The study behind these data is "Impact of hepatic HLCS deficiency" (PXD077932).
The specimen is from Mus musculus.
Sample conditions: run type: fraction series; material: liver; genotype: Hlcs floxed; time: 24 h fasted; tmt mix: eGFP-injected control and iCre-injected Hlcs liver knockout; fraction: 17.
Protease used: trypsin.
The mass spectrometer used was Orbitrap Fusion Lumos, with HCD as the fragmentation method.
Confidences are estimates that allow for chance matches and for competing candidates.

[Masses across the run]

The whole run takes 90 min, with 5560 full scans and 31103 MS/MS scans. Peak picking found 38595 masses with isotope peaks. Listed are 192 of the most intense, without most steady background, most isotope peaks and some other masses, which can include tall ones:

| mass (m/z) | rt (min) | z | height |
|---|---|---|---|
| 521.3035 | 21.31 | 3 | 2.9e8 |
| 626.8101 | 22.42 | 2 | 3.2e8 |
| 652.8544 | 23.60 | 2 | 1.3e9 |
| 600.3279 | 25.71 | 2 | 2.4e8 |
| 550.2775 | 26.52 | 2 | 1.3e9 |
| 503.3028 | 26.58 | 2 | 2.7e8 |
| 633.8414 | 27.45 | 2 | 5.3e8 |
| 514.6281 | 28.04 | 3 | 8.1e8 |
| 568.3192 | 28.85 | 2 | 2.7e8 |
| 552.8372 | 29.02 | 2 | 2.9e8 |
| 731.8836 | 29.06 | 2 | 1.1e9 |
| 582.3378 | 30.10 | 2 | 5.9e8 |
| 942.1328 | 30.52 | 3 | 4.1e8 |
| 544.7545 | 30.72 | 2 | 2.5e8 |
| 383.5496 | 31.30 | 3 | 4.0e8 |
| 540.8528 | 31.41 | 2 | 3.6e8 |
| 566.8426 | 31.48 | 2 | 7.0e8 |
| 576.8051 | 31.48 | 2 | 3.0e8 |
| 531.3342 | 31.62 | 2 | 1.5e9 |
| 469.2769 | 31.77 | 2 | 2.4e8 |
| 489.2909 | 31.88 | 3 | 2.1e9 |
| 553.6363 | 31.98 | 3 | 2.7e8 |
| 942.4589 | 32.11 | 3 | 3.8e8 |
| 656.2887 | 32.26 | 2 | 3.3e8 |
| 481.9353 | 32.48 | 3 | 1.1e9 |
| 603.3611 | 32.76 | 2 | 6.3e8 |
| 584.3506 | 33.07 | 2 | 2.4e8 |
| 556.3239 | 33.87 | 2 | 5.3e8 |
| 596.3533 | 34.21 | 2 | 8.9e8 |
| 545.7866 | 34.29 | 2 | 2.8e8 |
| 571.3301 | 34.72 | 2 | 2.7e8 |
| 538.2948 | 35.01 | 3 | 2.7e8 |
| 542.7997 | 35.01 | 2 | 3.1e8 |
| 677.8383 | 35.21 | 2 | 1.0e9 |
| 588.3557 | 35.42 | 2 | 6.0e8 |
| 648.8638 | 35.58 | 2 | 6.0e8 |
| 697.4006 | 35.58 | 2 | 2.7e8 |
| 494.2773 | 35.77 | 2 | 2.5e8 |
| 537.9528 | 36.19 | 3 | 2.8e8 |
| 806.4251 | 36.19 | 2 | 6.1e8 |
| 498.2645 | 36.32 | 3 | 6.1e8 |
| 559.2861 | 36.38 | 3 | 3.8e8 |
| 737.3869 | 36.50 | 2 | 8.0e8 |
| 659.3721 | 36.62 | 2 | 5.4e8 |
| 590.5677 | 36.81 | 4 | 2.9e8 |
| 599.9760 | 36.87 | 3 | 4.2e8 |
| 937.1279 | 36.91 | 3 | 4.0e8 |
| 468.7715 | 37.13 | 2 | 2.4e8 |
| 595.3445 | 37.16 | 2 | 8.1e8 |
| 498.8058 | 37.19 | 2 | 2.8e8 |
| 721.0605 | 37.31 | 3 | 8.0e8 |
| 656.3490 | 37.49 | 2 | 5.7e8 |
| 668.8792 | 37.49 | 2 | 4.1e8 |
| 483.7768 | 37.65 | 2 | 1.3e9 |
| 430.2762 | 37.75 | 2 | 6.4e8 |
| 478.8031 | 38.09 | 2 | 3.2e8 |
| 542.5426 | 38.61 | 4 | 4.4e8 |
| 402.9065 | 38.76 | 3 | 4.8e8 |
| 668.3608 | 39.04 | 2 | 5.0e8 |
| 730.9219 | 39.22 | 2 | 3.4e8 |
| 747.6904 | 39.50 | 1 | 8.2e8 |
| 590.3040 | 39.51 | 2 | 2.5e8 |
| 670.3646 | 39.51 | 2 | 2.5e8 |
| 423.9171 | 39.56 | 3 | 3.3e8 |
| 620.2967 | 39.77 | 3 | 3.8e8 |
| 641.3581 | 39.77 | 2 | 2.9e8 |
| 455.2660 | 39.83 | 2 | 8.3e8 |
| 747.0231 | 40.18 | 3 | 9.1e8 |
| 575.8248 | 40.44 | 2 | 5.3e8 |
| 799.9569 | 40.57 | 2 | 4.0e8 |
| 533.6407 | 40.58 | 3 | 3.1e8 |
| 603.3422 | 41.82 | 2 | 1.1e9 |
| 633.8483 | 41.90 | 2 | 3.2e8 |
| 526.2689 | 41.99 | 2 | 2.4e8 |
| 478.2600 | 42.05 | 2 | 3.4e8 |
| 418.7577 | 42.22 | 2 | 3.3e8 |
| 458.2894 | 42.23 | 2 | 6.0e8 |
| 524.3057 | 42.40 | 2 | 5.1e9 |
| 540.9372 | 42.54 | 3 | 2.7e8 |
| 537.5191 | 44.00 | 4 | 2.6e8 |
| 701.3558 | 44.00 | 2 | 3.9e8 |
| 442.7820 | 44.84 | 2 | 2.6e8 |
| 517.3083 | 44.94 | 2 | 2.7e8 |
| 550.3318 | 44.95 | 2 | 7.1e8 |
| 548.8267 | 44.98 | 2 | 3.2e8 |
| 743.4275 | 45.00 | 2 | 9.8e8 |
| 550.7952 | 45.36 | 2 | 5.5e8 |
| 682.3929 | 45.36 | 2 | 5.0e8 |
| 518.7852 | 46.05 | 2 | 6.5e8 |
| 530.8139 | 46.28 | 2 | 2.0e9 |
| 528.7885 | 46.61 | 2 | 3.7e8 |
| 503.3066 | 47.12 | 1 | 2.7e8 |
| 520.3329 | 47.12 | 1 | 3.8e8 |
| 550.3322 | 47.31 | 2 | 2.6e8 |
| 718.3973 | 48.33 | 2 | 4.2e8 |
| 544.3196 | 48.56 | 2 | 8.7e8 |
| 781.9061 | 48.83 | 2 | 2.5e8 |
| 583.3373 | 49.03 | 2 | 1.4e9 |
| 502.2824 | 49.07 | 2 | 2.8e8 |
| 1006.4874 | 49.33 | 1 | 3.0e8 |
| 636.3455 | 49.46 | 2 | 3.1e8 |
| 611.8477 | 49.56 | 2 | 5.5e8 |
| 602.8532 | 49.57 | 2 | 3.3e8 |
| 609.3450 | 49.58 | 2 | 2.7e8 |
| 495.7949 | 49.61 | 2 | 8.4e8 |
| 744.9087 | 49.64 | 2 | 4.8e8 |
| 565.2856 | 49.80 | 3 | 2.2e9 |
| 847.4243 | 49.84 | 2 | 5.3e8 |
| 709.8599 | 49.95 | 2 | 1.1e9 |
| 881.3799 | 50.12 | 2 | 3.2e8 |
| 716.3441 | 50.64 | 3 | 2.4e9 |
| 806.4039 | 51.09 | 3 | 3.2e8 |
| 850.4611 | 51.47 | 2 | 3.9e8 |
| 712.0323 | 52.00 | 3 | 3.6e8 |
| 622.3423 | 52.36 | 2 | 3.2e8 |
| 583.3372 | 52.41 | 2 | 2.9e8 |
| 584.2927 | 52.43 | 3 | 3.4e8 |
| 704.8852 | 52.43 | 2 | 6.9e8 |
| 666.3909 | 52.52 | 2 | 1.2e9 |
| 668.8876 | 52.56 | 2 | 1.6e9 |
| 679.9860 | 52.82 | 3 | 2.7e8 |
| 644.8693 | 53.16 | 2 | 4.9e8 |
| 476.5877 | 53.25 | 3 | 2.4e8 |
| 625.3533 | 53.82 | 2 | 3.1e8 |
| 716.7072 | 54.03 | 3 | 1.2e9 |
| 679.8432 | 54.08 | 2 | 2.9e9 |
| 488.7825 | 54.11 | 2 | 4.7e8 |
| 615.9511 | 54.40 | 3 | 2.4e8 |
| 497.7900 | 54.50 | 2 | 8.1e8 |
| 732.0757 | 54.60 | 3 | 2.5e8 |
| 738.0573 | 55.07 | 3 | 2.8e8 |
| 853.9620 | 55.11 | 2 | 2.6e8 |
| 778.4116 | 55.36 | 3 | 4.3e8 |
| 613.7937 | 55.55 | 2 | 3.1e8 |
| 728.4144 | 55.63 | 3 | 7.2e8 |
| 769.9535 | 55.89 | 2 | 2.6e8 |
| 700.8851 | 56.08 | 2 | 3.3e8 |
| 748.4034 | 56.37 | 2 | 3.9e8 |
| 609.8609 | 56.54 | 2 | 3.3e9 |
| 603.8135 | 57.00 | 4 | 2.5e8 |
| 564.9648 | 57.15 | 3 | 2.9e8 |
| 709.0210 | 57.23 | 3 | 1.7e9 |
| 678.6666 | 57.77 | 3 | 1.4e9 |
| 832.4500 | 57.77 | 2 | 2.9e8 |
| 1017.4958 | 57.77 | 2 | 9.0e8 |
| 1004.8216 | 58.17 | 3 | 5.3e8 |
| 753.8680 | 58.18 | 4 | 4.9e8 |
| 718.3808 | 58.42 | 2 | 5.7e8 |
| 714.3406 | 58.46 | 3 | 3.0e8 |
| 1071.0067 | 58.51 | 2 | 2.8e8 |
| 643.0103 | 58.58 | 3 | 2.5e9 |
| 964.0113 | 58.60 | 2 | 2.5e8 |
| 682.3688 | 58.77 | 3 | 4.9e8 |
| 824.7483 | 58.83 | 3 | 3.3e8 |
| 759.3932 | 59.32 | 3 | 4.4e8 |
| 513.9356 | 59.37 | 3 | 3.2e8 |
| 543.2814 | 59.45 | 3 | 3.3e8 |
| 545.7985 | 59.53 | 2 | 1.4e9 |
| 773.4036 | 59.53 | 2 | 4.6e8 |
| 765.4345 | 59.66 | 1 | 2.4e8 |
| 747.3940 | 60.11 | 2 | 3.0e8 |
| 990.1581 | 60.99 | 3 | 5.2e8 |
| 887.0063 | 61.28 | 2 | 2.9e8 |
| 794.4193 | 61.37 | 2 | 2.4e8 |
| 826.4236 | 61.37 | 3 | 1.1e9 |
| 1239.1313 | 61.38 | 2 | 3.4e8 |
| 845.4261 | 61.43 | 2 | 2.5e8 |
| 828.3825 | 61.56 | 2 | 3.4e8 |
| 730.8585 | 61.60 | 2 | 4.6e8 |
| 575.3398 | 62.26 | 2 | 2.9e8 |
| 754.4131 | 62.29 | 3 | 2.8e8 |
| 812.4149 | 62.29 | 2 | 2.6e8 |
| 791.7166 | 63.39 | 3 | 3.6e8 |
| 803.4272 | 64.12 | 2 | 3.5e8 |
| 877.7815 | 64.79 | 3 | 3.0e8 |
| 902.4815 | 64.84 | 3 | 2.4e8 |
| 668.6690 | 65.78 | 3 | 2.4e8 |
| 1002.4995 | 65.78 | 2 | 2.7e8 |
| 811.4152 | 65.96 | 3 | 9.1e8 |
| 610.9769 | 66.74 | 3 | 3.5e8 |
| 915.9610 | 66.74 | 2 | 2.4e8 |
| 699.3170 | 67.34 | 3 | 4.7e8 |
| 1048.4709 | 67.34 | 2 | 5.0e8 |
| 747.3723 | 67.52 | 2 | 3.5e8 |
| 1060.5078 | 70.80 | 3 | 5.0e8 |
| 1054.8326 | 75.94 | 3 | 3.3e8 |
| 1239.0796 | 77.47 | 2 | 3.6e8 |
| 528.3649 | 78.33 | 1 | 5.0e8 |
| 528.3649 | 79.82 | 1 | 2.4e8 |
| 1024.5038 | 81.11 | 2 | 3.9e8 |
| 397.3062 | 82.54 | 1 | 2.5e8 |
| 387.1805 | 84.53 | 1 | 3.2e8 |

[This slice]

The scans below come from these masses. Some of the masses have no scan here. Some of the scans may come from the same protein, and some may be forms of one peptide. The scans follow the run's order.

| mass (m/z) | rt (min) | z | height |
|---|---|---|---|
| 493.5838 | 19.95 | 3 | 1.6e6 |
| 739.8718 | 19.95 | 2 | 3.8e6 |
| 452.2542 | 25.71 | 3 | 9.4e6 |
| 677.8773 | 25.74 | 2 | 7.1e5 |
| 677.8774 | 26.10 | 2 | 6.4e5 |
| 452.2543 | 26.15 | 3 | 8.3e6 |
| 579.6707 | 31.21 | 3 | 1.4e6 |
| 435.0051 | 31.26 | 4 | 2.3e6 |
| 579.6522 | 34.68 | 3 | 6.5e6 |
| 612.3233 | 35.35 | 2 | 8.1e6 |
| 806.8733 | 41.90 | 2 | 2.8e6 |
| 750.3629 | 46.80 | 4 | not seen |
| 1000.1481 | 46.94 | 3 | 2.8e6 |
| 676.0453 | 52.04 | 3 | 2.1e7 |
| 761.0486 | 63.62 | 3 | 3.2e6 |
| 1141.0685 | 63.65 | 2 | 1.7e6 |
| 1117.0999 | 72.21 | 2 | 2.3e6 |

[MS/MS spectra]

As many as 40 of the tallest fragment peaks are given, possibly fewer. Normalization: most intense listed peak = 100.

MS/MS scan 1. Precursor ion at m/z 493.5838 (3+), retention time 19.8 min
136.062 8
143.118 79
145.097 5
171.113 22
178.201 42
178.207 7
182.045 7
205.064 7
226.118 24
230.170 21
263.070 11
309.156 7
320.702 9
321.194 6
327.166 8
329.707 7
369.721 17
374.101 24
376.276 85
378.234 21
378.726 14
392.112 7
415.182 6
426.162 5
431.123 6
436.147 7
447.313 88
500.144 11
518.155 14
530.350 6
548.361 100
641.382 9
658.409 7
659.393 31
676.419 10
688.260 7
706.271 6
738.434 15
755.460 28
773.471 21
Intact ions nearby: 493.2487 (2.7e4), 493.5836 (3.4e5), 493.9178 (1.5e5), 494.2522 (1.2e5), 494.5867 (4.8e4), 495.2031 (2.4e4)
Assignment: AVEDM(ox)GSPQTAK(tmt)
Certainty: 99%
Could also be: none found
Fragment assignments: 143.12: a(2) | 171.11: b(2) | 205.06: M(ox)G internal | 226.12: PQ internal | 230.17: tag ion | 263.07: DM(ox) internal | 309.16: PQT-H2O internal | 327.17: PQT internal | 329.71: y(4)-H2O++ | 374.10: EDM(ox)-H2O internal | 376.28: y(1) | 378.23: y(5)-H2O++ | 378.73: y(5)-NH3++ | 392.11: EDM(ox) internal | 415.18: b(4) | 447.31: y(2) | 530.35: y(3)-H2O | 548.36: y(3) | 658.41: y(4)-H2O | 659.39: y(4)-NH3 | 676.42: y(4) | 688.26: b(7)-H2O | 706.27: b(7) | 755.46: y(5)-H2O | 773.47: y(5)

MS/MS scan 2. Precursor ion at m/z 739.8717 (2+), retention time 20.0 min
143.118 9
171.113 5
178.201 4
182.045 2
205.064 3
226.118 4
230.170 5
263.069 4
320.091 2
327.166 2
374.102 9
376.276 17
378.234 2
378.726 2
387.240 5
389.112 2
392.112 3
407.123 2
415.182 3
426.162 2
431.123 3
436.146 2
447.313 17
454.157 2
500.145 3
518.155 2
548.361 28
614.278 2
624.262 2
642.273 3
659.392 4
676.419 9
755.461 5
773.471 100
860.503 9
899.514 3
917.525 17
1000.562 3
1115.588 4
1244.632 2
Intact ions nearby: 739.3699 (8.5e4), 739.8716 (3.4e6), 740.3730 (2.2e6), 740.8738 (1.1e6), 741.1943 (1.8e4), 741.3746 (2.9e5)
The same neutral mass as scan 1, in a different charge state and at about the same time. The peaks in common include scan 1's b(2), b(4), y(1), y(2), y(3), y(4) and y(5).
Assignment: AVEDM(ox)GSPQTAK(tmt)
Certainty: 99%
Could also be: none found
Fragment assignments: 143.12: a(2) | 171.11: b(2) | 205.06: M(ox)G internal | 226.12: PQ internal | 230.17: tag ion | 263.07: DM(ox) internal | 320.09: DM(ox)G internal | 327.17: PQT internal | 374.10: EDM(ox)-H2O internal | 376.28: y(1) | 392.11: EDM(ox) internal | 407.12: DM(ox)GS internal | 415.18: b(4) | 447.31: y(2) | 548.36: y(3) | 642.27: b(7)-CH4SO | 659.39: y(4)-NH3 | 676.42: y(4) | 755.46: y(5)-H2O | 773.47: y(5) | 860.50: y(6) | 899.51: y(7)-H2O | 917.53: y(7) | 1000.56: y(8)-CH4SO | 1115.59: y(9)-CH4SO | 1244.63: y(10)-CH4SO

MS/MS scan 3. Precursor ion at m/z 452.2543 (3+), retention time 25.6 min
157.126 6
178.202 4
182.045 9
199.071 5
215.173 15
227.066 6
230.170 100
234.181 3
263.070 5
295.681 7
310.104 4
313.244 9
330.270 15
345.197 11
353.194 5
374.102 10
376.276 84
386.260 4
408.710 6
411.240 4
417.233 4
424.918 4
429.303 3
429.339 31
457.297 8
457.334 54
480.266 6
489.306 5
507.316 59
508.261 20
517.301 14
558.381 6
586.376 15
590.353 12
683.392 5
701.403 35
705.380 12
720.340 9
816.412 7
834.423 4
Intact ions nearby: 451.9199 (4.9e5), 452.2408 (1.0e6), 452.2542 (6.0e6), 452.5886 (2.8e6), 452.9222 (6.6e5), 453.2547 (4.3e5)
Assignment: K(tmt)VEDM(ox)MK(tmt)
Certainty: 85%
Could also be: something else, probability 15%
Fragment assignments: 230.17: tag ion | 263.07: DM(ox) internal | 330.27: a(1) | 376.28: y(1) | 429.34: a(2) | 457.33: b(2) | 489.31: y(2)-H2O | 507.32: y(2) | 558.38: a(3) | 586.38: b(3) | 590.35: y(3)-CH4SO | 683.39: b(4)-H2O | 701.40: b(4) | 705.38: y(4)-CH4SO | 834.42: y(5)-CH4SO

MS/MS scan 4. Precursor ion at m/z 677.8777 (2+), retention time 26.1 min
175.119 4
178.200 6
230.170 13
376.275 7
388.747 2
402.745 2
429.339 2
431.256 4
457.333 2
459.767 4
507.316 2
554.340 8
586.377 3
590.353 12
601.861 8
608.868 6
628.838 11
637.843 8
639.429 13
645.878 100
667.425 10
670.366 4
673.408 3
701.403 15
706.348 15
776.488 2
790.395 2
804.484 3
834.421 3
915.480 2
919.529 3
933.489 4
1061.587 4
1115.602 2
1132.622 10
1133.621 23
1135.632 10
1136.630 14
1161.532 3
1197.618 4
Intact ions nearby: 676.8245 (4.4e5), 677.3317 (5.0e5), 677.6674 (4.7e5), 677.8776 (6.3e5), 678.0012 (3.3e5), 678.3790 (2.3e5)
Same neutral mass as scan 3, at another charge and at about the same time. Recurring here: that scan's b(2), b(3), b(4), y(1) and y(2).
Assignment: K(tmt)VEDM(ox)MK(tmt)
Certainty: 70%
Could also be: (tmt)-KVEDM(ox)MK(tmt), probability 5%; something else, probability 25%
Fragment assignments, assuming the first: 230.17: tag ion | 376.28: y(1) | 429.34: a(2) | 457.33: b(2) | 507.32: y(2) | 586.38: b(3) | 590.35: y(3)-CH4SO | 645.88: precursor-CH4SO++ | 673.41: a(4) | 701.40: b(4) | 834.42: y(5)-CH4SO | 915.48: b(6)-CH4SO | 933.49: y(6)-CH4SO

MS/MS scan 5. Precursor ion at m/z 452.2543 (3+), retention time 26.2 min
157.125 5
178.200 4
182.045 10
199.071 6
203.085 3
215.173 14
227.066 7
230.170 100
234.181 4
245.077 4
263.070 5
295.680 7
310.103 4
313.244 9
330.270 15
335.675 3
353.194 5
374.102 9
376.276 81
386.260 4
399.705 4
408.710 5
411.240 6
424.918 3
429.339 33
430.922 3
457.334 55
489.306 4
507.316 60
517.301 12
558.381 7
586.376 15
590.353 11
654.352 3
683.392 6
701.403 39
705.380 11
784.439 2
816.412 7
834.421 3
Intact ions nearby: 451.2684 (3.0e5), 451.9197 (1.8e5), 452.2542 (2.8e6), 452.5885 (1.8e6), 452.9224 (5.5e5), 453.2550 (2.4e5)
Same precursor as scan 3. The peaks in common include scan 3's b(2), b(3), b(4), y(1) and y(2).
Assignment: K(tmt)VEDM(ox)MK(tmt)
Certainty: 80%
Could also be: something else, probability 20%
Fragment assignments: 227.07: ED-H2O internal | 230.17: tag ion | 245.08: ED internal | 263.07: DM(ox) internal | 330.27: a(1) | 376.28: y(1) | 429.34: a(2) | 430.92: precursor-CH4SO+++ | 457.33: b(2) | 489.31: y(2)-H2O | 507.32: y(2) | 558.38: a(3) | 586.38: b(3) | 590.35: y(3)-CH4SO | 654.35: y(3) | 683.39: b(4)-H2O | 701.40: b(4) | 705.38: y(4)-CH4SO | 784.44: b(5)-CH4SO | 834.42: y(5)-CH4SO

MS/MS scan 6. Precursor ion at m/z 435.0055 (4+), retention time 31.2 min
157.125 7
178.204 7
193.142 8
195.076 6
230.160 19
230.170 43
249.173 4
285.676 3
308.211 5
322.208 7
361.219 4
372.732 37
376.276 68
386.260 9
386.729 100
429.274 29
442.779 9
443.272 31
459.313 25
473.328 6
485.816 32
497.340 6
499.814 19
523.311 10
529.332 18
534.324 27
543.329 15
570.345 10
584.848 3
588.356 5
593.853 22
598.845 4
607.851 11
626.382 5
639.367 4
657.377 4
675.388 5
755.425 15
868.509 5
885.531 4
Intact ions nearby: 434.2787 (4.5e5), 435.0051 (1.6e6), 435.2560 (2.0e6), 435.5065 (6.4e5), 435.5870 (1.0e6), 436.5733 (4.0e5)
Assignment: (tmt)-KREEILSEM(ox)K(tmt)
Certainty: 90%
Could also be: none found
Fragment assignments: 230.17: tag ion | 249.17: b(2)-NH3++ | 322.21: b(3)++ | 376.28: y(1) | 386.73: b(4)++ | 443.27: b(5)++ | 459.31: y(2)-CH4SO | 497.34: b(2)-NH3 | 499.81: b(6)++ | 523.31: y(2) | 534.32: b(7)-H2O++ | 543.33: b(7)++ | 588.36: y(3)-CH4SO | 598.85: b(8)-H2O++ | 607.85: b(8)++ | 626.38: b(3)-NH3 | 675.39: y(4)-CH4SO | 755.43: b(4)-NH3 | 868.51: b(5)-NH3 | 885.53: b(5)

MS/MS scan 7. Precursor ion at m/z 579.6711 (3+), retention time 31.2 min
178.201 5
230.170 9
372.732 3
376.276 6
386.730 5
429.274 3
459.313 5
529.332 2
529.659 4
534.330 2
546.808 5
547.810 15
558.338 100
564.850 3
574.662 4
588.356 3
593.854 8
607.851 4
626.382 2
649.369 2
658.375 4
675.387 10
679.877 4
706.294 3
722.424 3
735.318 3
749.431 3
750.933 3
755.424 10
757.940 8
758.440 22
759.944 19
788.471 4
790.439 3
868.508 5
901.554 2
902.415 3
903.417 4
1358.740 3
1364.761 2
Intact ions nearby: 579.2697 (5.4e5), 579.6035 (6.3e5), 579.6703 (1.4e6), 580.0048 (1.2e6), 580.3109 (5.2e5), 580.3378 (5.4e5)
Same neutral mass as scan 6, in a different charge state and at about the same time. Recurring here: scan 6's b(4)++, b(8)++ and y(1).
Assignment: (tmt)-KREEILSEM(ox)K(tmt)
Certainty: 60%
Could also be: K(tmt)REEILSEM(ox)K(tmt), probability 5%; something else, probability 35%
Fragment assignments, assuming the first: 230.17: tag ion | 376.28: y(1) | 386.73: b(4)++ | 459.31: y(2)-CH4SO | 534.33: b(7)-H2O++ | 547.81: y(7)++ | 558.34: precursor-CH4SO+++ | 588.36: y(3)-CH4SO | 607.85: b(8)++ | 626.38: b(3)-NH3 | 675.39: y(4)-CH4SO | 755.42: b(4)-NH3 | 788.47: y(5)-CH4SO | 868.51: b(5)-NH3 | 901.55: y(6)-CH4SO

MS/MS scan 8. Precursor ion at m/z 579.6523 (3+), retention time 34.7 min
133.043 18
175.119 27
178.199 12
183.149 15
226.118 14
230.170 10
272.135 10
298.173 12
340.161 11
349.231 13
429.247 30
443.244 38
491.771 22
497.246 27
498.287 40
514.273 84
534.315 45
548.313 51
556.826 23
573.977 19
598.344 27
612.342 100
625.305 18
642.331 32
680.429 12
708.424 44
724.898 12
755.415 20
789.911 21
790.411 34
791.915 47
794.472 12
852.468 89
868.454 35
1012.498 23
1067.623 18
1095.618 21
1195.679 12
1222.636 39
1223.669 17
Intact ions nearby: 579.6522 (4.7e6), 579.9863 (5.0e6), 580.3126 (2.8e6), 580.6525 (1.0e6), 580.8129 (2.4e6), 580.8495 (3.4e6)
Assignment: (tmt)-ERPLC(cam)PLQPQNR
Certainty: 99%
Could also be: none found
Fragment assignments: 133.04: Imm-C(cam) | 175.12: y(1) | 226.12: QP internal | 230.17: tag ion | 272.14: y(2)-NH3 | 298.17: b(3)-NH3++ | 340.16: PQN internal | 443.24: b(5)++ | 491.77: b(6)++ | 497.25: y(4)-NH3 | 498.29: b(2)-NH3 | 514.27: y(4) | 548.31: b(7)++ | 573.98: precursor-NH3+++ | 612.34: b(8)++ | 625.31: y(5)-NH3 | 642.33: y(5) | 708.42: b(4)-NH3 | 724.90: b(10)++ | 755.42: y(6) | 852.47: y(7) | 868.45: b(5)-NH3 | 1012.50: y(8) | 1067.62: a(7) | 1095.62: b(7) | 1195.68: a(8) | 1222.64: y(10) | 1223.67: b(8)

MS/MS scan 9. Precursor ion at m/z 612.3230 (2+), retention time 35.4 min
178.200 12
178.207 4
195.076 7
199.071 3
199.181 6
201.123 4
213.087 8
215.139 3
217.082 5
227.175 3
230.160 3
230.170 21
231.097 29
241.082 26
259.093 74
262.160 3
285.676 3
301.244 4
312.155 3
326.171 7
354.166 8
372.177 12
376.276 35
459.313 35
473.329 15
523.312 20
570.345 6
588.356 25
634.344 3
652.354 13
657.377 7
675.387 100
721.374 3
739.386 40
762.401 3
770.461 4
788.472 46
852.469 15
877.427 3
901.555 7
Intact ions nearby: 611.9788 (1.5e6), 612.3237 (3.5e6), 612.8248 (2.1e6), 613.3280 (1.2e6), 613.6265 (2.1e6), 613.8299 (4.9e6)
Against scan 6, this peptide measures about 513.36 Da lighter. The peaks in common include scan 6's y(1) and y(2). Shifted by that mass: that scan's b(5) to 372.18 (b(3) here).
Assignment: EEILSEM(ox)K(tmt)
Certainty: 99%
Could also be: none found
Fragment assignments: 199.07: SE-H2O internal | 199.18: IL-CO internal | 201.12: LS internal | 217.08: SE internal | 227.18: IL internal | 230.17: tag ion | 231.10: a(2) | 241.08: b(2)-H2O | 259.09: b(2) | 354.17: b(3)-H2O | 372.18: b(3) | 376.28: y(1) | 459.31: y(2)-CH4SO | 523.31: y(2) | 588.36: y(3)-CH4SO | 634.34: y(3)-H2O | 652.35: y(3) | 675.39: y(4)-CH4SO | 721.37: y(4)-H2O | 739.39: y(4) | 788.47: y(5)-CH4SO | 852.47: y(5) | 901.56: y(6)-CH4SO

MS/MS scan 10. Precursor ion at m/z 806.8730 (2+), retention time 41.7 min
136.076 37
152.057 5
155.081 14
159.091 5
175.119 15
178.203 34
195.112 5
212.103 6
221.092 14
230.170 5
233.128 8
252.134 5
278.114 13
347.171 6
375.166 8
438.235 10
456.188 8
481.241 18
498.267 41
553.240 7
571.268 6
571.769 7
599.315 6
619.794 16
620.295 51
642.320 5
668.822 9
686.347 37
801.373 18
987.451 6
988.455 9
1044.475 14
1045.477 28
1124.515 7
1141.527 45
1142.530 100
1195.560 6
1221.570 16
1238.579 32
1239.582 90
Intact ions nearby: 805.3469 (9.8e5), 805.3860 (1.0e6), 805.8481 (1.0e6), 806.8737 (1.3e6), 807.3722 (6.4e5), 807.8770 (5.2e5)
Assignment: YGGPPPGWDSTPPER
Certainty: 99%
Could also be: none found
Fragment assignments: 136.08: Imm-Y | 155.08: GP internal | 159.09: Imm-W | 175.12: y(1) | 195.11: PP internal | 212.10: GGP internal | 221.09: b(2) | 252.13: GPP internal | 278.11: b(3) | 347.17: a(4) | 375.17: b(4) | 456.19: PGWD internal | 481.24: y(4)-NH3 | 498.27: y(4) | 553.24: PPGWD internal | 571.27: y(10)++ | 571.77: y(10)++ iso1 | 599.32: y(5) | 619.79: y(11)++ | 686.35: y(6) | 801.37: y(7) | 987.45: y(8) | 1044.48: y(9) | 1141.53: y(10) | 1238.58: y(11)

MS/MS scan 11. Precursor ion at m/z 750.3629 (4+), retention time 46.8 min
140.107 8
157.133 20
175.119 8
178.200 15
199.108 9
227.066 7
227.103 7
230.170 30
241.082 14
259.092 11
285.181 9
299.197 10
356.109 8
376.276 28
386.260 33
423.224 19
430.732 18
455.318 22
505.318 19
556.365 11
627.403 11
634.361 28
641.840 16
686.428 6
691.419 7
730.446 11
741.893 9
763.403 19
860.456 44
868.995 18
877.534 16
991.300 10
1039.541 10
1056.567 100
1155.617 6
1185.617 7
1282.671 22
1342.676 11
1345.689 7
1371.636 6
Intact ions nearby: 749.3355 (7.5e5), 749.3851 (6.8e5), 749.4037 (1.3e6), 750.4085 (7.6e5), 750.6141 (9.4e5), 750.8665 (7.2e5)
Assignment: EDEEEEDDVATPK(tmt)PPVEPEEEK(tmt)
Certainty: 90%
Could also be: none found
Fragment assignments: 227.07: b(2)-H2O | 230.17: tag ion | 356.11: b(3)-H2O | 376.28: y(1) | 423.22: PPVE internal | 430.73: y(5)++ | 505.32: y(2) | 556.37: TPK(tmt) internal | 627.40: ATPK(tmt) internal | 634.36: y(3) | 641.84: y(9)++ | 763.40: y(4) | 860.46: y(5) | 869.00: y(11)++ | 877.53: PK(tmt)PPVE internal | 991.30: b(8) | 1185.62: y(8) | 1282.67: y(9)

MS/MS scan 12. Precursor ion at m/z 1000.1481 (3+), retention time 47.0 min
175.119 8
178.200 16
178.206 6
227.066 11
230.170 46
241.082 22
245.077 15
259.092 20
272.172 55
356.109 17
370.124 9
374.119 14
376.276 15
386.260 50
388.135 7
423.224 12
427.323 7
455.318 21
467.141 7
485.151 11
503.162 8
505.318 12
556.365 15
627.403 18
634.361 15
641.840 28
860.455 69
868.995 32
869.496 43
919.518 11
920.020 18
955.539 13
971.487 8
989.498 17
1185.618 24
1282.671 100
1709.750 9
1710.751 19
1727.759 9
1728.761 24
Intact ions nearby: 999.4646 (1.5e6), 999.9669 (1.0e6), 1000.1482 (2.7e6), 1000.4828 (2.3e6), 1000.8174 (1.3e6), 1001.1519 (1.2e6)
Same neutral mass as scan 11, at another charge and at about the same time. The peaks in common include that scan's y(1), y(2), y(3), y(5), y(8), y(9), y(9)++ and y(11)++.
Assignment: EDEEEEDDVATPK(tmt)PPVEPEEEK(tmt)
Certainty: 99%
Could also be: none found
Fragment assignments: 227.07: b(2)-H2O | 230.17: tag ion | 241.08: EE-H2O internal | 245.08: b(2) | 259.09: EE internal | 356.11: b(3)-H2O | 370.12: EEE-H2O internal | 374.12: b(3) | 376.28: y(1) | 388.14: EEE internal | 423.22: PPVE internal | 427.32: PK(tmt)-CO internal | 455.32: PK(tmt) internal | 485.15: b(4)-H2O | 503.16: b(4) | 505.32: y(2) | 556.37: TPK(tmt) internal | 627.40: ATPK(tmt) internal | 634.36: y(3) | 641.84: y(9)++ | 860.46: y(5) | 869.00: y(11)++ | 869.50: y(11)++ iso1 | 919.52: y(12)++ | 920.02: y(12)++ iso1 | 971.49: y(6)-H2O | 989.50: y(6) | 1185.62: y(8) | 1282.67: y(9)

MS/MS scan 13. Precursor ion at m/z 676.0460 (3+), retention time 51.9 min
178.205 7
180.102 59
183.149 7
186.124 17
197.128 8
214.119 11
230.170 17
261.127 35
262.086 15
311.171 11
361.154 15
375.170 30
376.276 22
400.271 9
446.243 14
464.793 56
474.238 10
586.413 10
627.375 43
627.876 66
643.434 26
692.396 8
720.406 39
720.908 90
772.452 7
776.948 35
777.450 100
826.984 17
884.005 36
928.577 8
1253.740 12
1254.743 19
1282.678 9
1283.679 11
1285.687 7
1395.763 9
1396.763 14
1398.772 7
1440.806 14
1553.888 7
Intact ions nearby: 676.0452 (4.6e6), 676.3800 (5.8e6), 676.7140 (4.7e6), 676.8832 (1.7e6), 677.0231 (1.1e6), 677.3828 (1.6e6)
Assignment: IM(ox)NVIGEPIDERGPIK(tmt)
Certainty: 99%
Could also be: none found
Fragment assignments: 197.13: b(2)-CH4SO | 230.17: tag ion | 261.13: b(2) | 311.17: b(3)-CH4SO | 361.15: M(ox)NV internal | 375.17: b(3) | 376.28: y(1) | 400.27: y(5)++ | 446.24: a(4) | 464.79: y(6)++ | 474.24: b(4) | 586.41: y(3) | 627.38: y(9)++ | 627.88: y(9)++ iso1 | 643.43: y(4) | 720.41: y(11)++ | 776.95: y(12)++ | 928.58: y(6) | 1253.74: y(9)

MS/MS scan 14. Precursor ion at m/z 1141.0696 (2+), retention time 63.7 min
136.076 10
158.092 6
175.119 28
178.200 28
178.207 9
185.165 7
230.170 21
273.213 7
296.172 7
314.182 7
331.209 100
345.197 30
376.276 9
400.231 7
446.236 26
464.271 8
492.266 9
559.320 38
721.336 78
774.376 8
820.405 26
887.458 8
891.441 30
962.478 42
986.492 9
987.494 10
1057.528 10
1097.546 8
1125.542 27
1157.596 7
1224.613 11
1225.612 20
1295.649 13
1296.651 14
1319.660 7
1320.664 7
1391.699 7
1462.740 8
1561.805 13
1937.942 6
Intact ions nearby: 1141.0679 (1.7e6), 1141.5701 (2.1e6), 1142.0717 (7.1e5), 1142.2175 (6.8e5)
Assignment: (tmt)-DFGGDVAAYVAPTNDLN(deam)GVR
Certainty: 99%
Could also be: none found
Fragment assignments: 136.08: Imm-Y | 158.09: y(1)-NH3 | 175.12: y(1) | 230.17: tag ion | 314.18: y(3)-NH3 | 331.21: y(3) | 345.20: b(1) | 446.24: y(4) | 464.27: a(2) | 492.27: b(2) | 559.32: y(5) | 721.34: b(5) | 820.41: b(6) | 891.44: b(7) | 962.48: b(8) | 986.49: y(9) | 987.49: y(9) iso1 | 1057.53: y(10) | 1097.55: a(9) | 1125.54: b(9) | 1224.61: b(10) | 1295.65: b(11) | 1296.65: b(11) iso1 | 1319.66: y(12) | 1320.66: y(12) iso1

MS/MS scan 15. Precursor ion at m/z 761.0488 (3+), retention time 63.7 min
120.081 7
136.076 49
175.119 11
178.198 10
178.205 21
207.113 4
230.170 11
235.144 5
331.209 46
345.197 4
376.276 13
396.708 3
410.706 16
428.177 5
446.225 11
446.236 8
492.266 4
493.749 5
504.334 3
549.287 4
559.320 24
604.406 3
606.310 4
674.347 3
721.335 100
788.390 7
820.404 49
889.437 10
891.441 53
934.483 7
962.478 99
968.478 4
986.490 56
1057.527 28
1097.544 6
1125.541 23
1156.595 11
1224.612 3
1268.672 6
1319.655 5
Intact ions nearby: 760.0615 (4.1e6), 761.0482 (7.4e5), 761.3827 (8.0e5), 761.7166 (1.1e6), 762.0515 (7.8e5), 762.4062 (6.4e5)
The same neutral mass as scan 14, in a different charge state and at about the same time. Recurring here: that scan's b(10), y(1), y(3), y(4), y(5), y(9), y(10) and y(12).
Assignment: (tmt)-DFGGDVAAYVAPTNDLN(deam)GVR
Certainty: 99%
Could also be: none found
Fragment assignments: 120.08: Imm-F | 136.08: Imm-Y | 175.12: y(1) | 230.17: tag ion | 331.21: y(3) | 345.20: b(1) | 428.18: PTND internal | 446.24: y(4) | 492.27: b(2) | 493.75: y(9)++ | 549.29: b(3) | 559.32: y(5) | 606.31: b(4) | 674.35: y(6) | 721.34: b(5) | 788.39: y(7) | 820.40: b(6) | 889.44: y(8) | 891.44: b(7) | 934.48: a(8) | 962.48: b(8) | 968.48: y(9)-H2O | 986.49: y(9) | 1057.53: y(10) | 1097.54: a(9) | 1125.54: b(9) | 1156.60: y(11) | 1224.61: b(10) | 1319.66: y(12)

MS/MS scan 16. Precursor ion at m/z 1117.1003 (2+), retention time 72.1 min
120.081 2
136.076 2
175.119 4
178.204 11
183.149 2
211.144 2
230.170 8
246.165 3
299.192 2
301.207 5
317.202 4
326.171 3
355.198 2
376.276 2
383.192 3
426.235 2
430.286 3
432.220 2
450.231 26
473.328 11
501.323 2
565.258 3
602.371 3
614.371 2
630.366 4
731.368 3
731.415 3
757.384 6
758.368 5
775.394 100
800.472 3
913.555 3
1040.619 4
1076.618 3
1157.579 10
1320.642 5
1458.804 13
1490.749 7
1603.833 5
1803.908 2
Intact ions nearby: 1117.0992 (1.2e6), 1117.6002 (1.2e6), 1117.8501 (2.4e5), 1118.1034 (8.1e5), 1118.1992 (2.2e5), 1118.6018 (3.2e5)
Assignment: no peptide assigned

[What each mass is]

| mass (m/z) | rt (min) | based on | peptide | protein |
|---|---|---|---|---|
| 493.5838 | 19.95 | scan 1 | AVEDM(ox)GSPQTAK(tmt) | Cluh |
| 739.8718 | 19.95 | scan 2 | AVEDM(ox)GSPQTAK(tmt) | Cluh |
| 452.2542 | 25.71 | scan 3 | K(tmt)VEDM(ox)MK(tmt) | Eef2 |
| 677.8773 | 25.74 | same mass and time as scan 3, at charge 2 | K(tmt)VEDM(ox)MK(tmt) | Eef2 |
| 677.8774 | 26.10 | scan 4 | K(tmt)VEDM(ox)MK(tmt) (uncertain) | Eef2, if the peptide is right |
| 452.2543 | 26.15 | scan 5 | K(tmt)VEDM(ox)MK(tmt) (uncertain) | Eef2, if the peptide is right |
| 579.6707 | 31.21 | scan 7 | (tmt)-KREEILSEM(ox)K(tmt) (uncertain) | A1cf, if the peptide is right |
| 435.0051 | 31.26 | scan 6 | (tmt)-KREEILSEM(ox)K(tmt) | A1cf |
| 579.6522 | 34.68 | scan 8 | (tmt)-ERPLC(cam)PLQPQNR | Cluh |
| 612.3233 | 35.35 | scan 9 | EEILSEM(ox)K(tmt) | A1cf |
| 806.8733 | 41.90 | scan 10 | YGGPPPGWDSTPPER | A1cf |
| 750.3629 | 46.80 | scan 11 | EDEEEEDDVATPK(tmt)PPVEPEEEK(tmt) | Dync1i2 |
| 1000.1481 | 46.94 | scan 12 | EDEEEEDDVATPK(tmt)PPVEPEEEK(tmt) | Dync1i2 |
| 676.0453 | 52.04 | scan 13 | IM(ox)NVIGEPIDERGPIK(tmt) | Atp5f1b |
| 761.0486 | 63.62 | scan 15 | (tmt)-DFGGDVAAYVAPTNDLN(deam)GVR | Cluh |
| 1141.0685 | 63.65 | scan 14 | (tmt)-DFGGDVAAYVAPTNDLN(deam)GVR | Cluh |
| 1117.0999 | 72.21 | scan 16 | unassigned | - |

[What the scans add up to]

- Scans 1, 2, 8, 14 and 15: 3 peptides of Clustered mitochondria protein homolog (Cluh, Q5SW19). These scans cover residues 196-207, 438-457 and 1294-1305 of its 1315 residues.
- Scans 6, 9 and 10: 3 peptides of APOBEC1 complementation factor (A1cf, Q5YD48). These scans cover residues 40-54 and 148-157 of its 595 residues. Scan 7 may belong here too.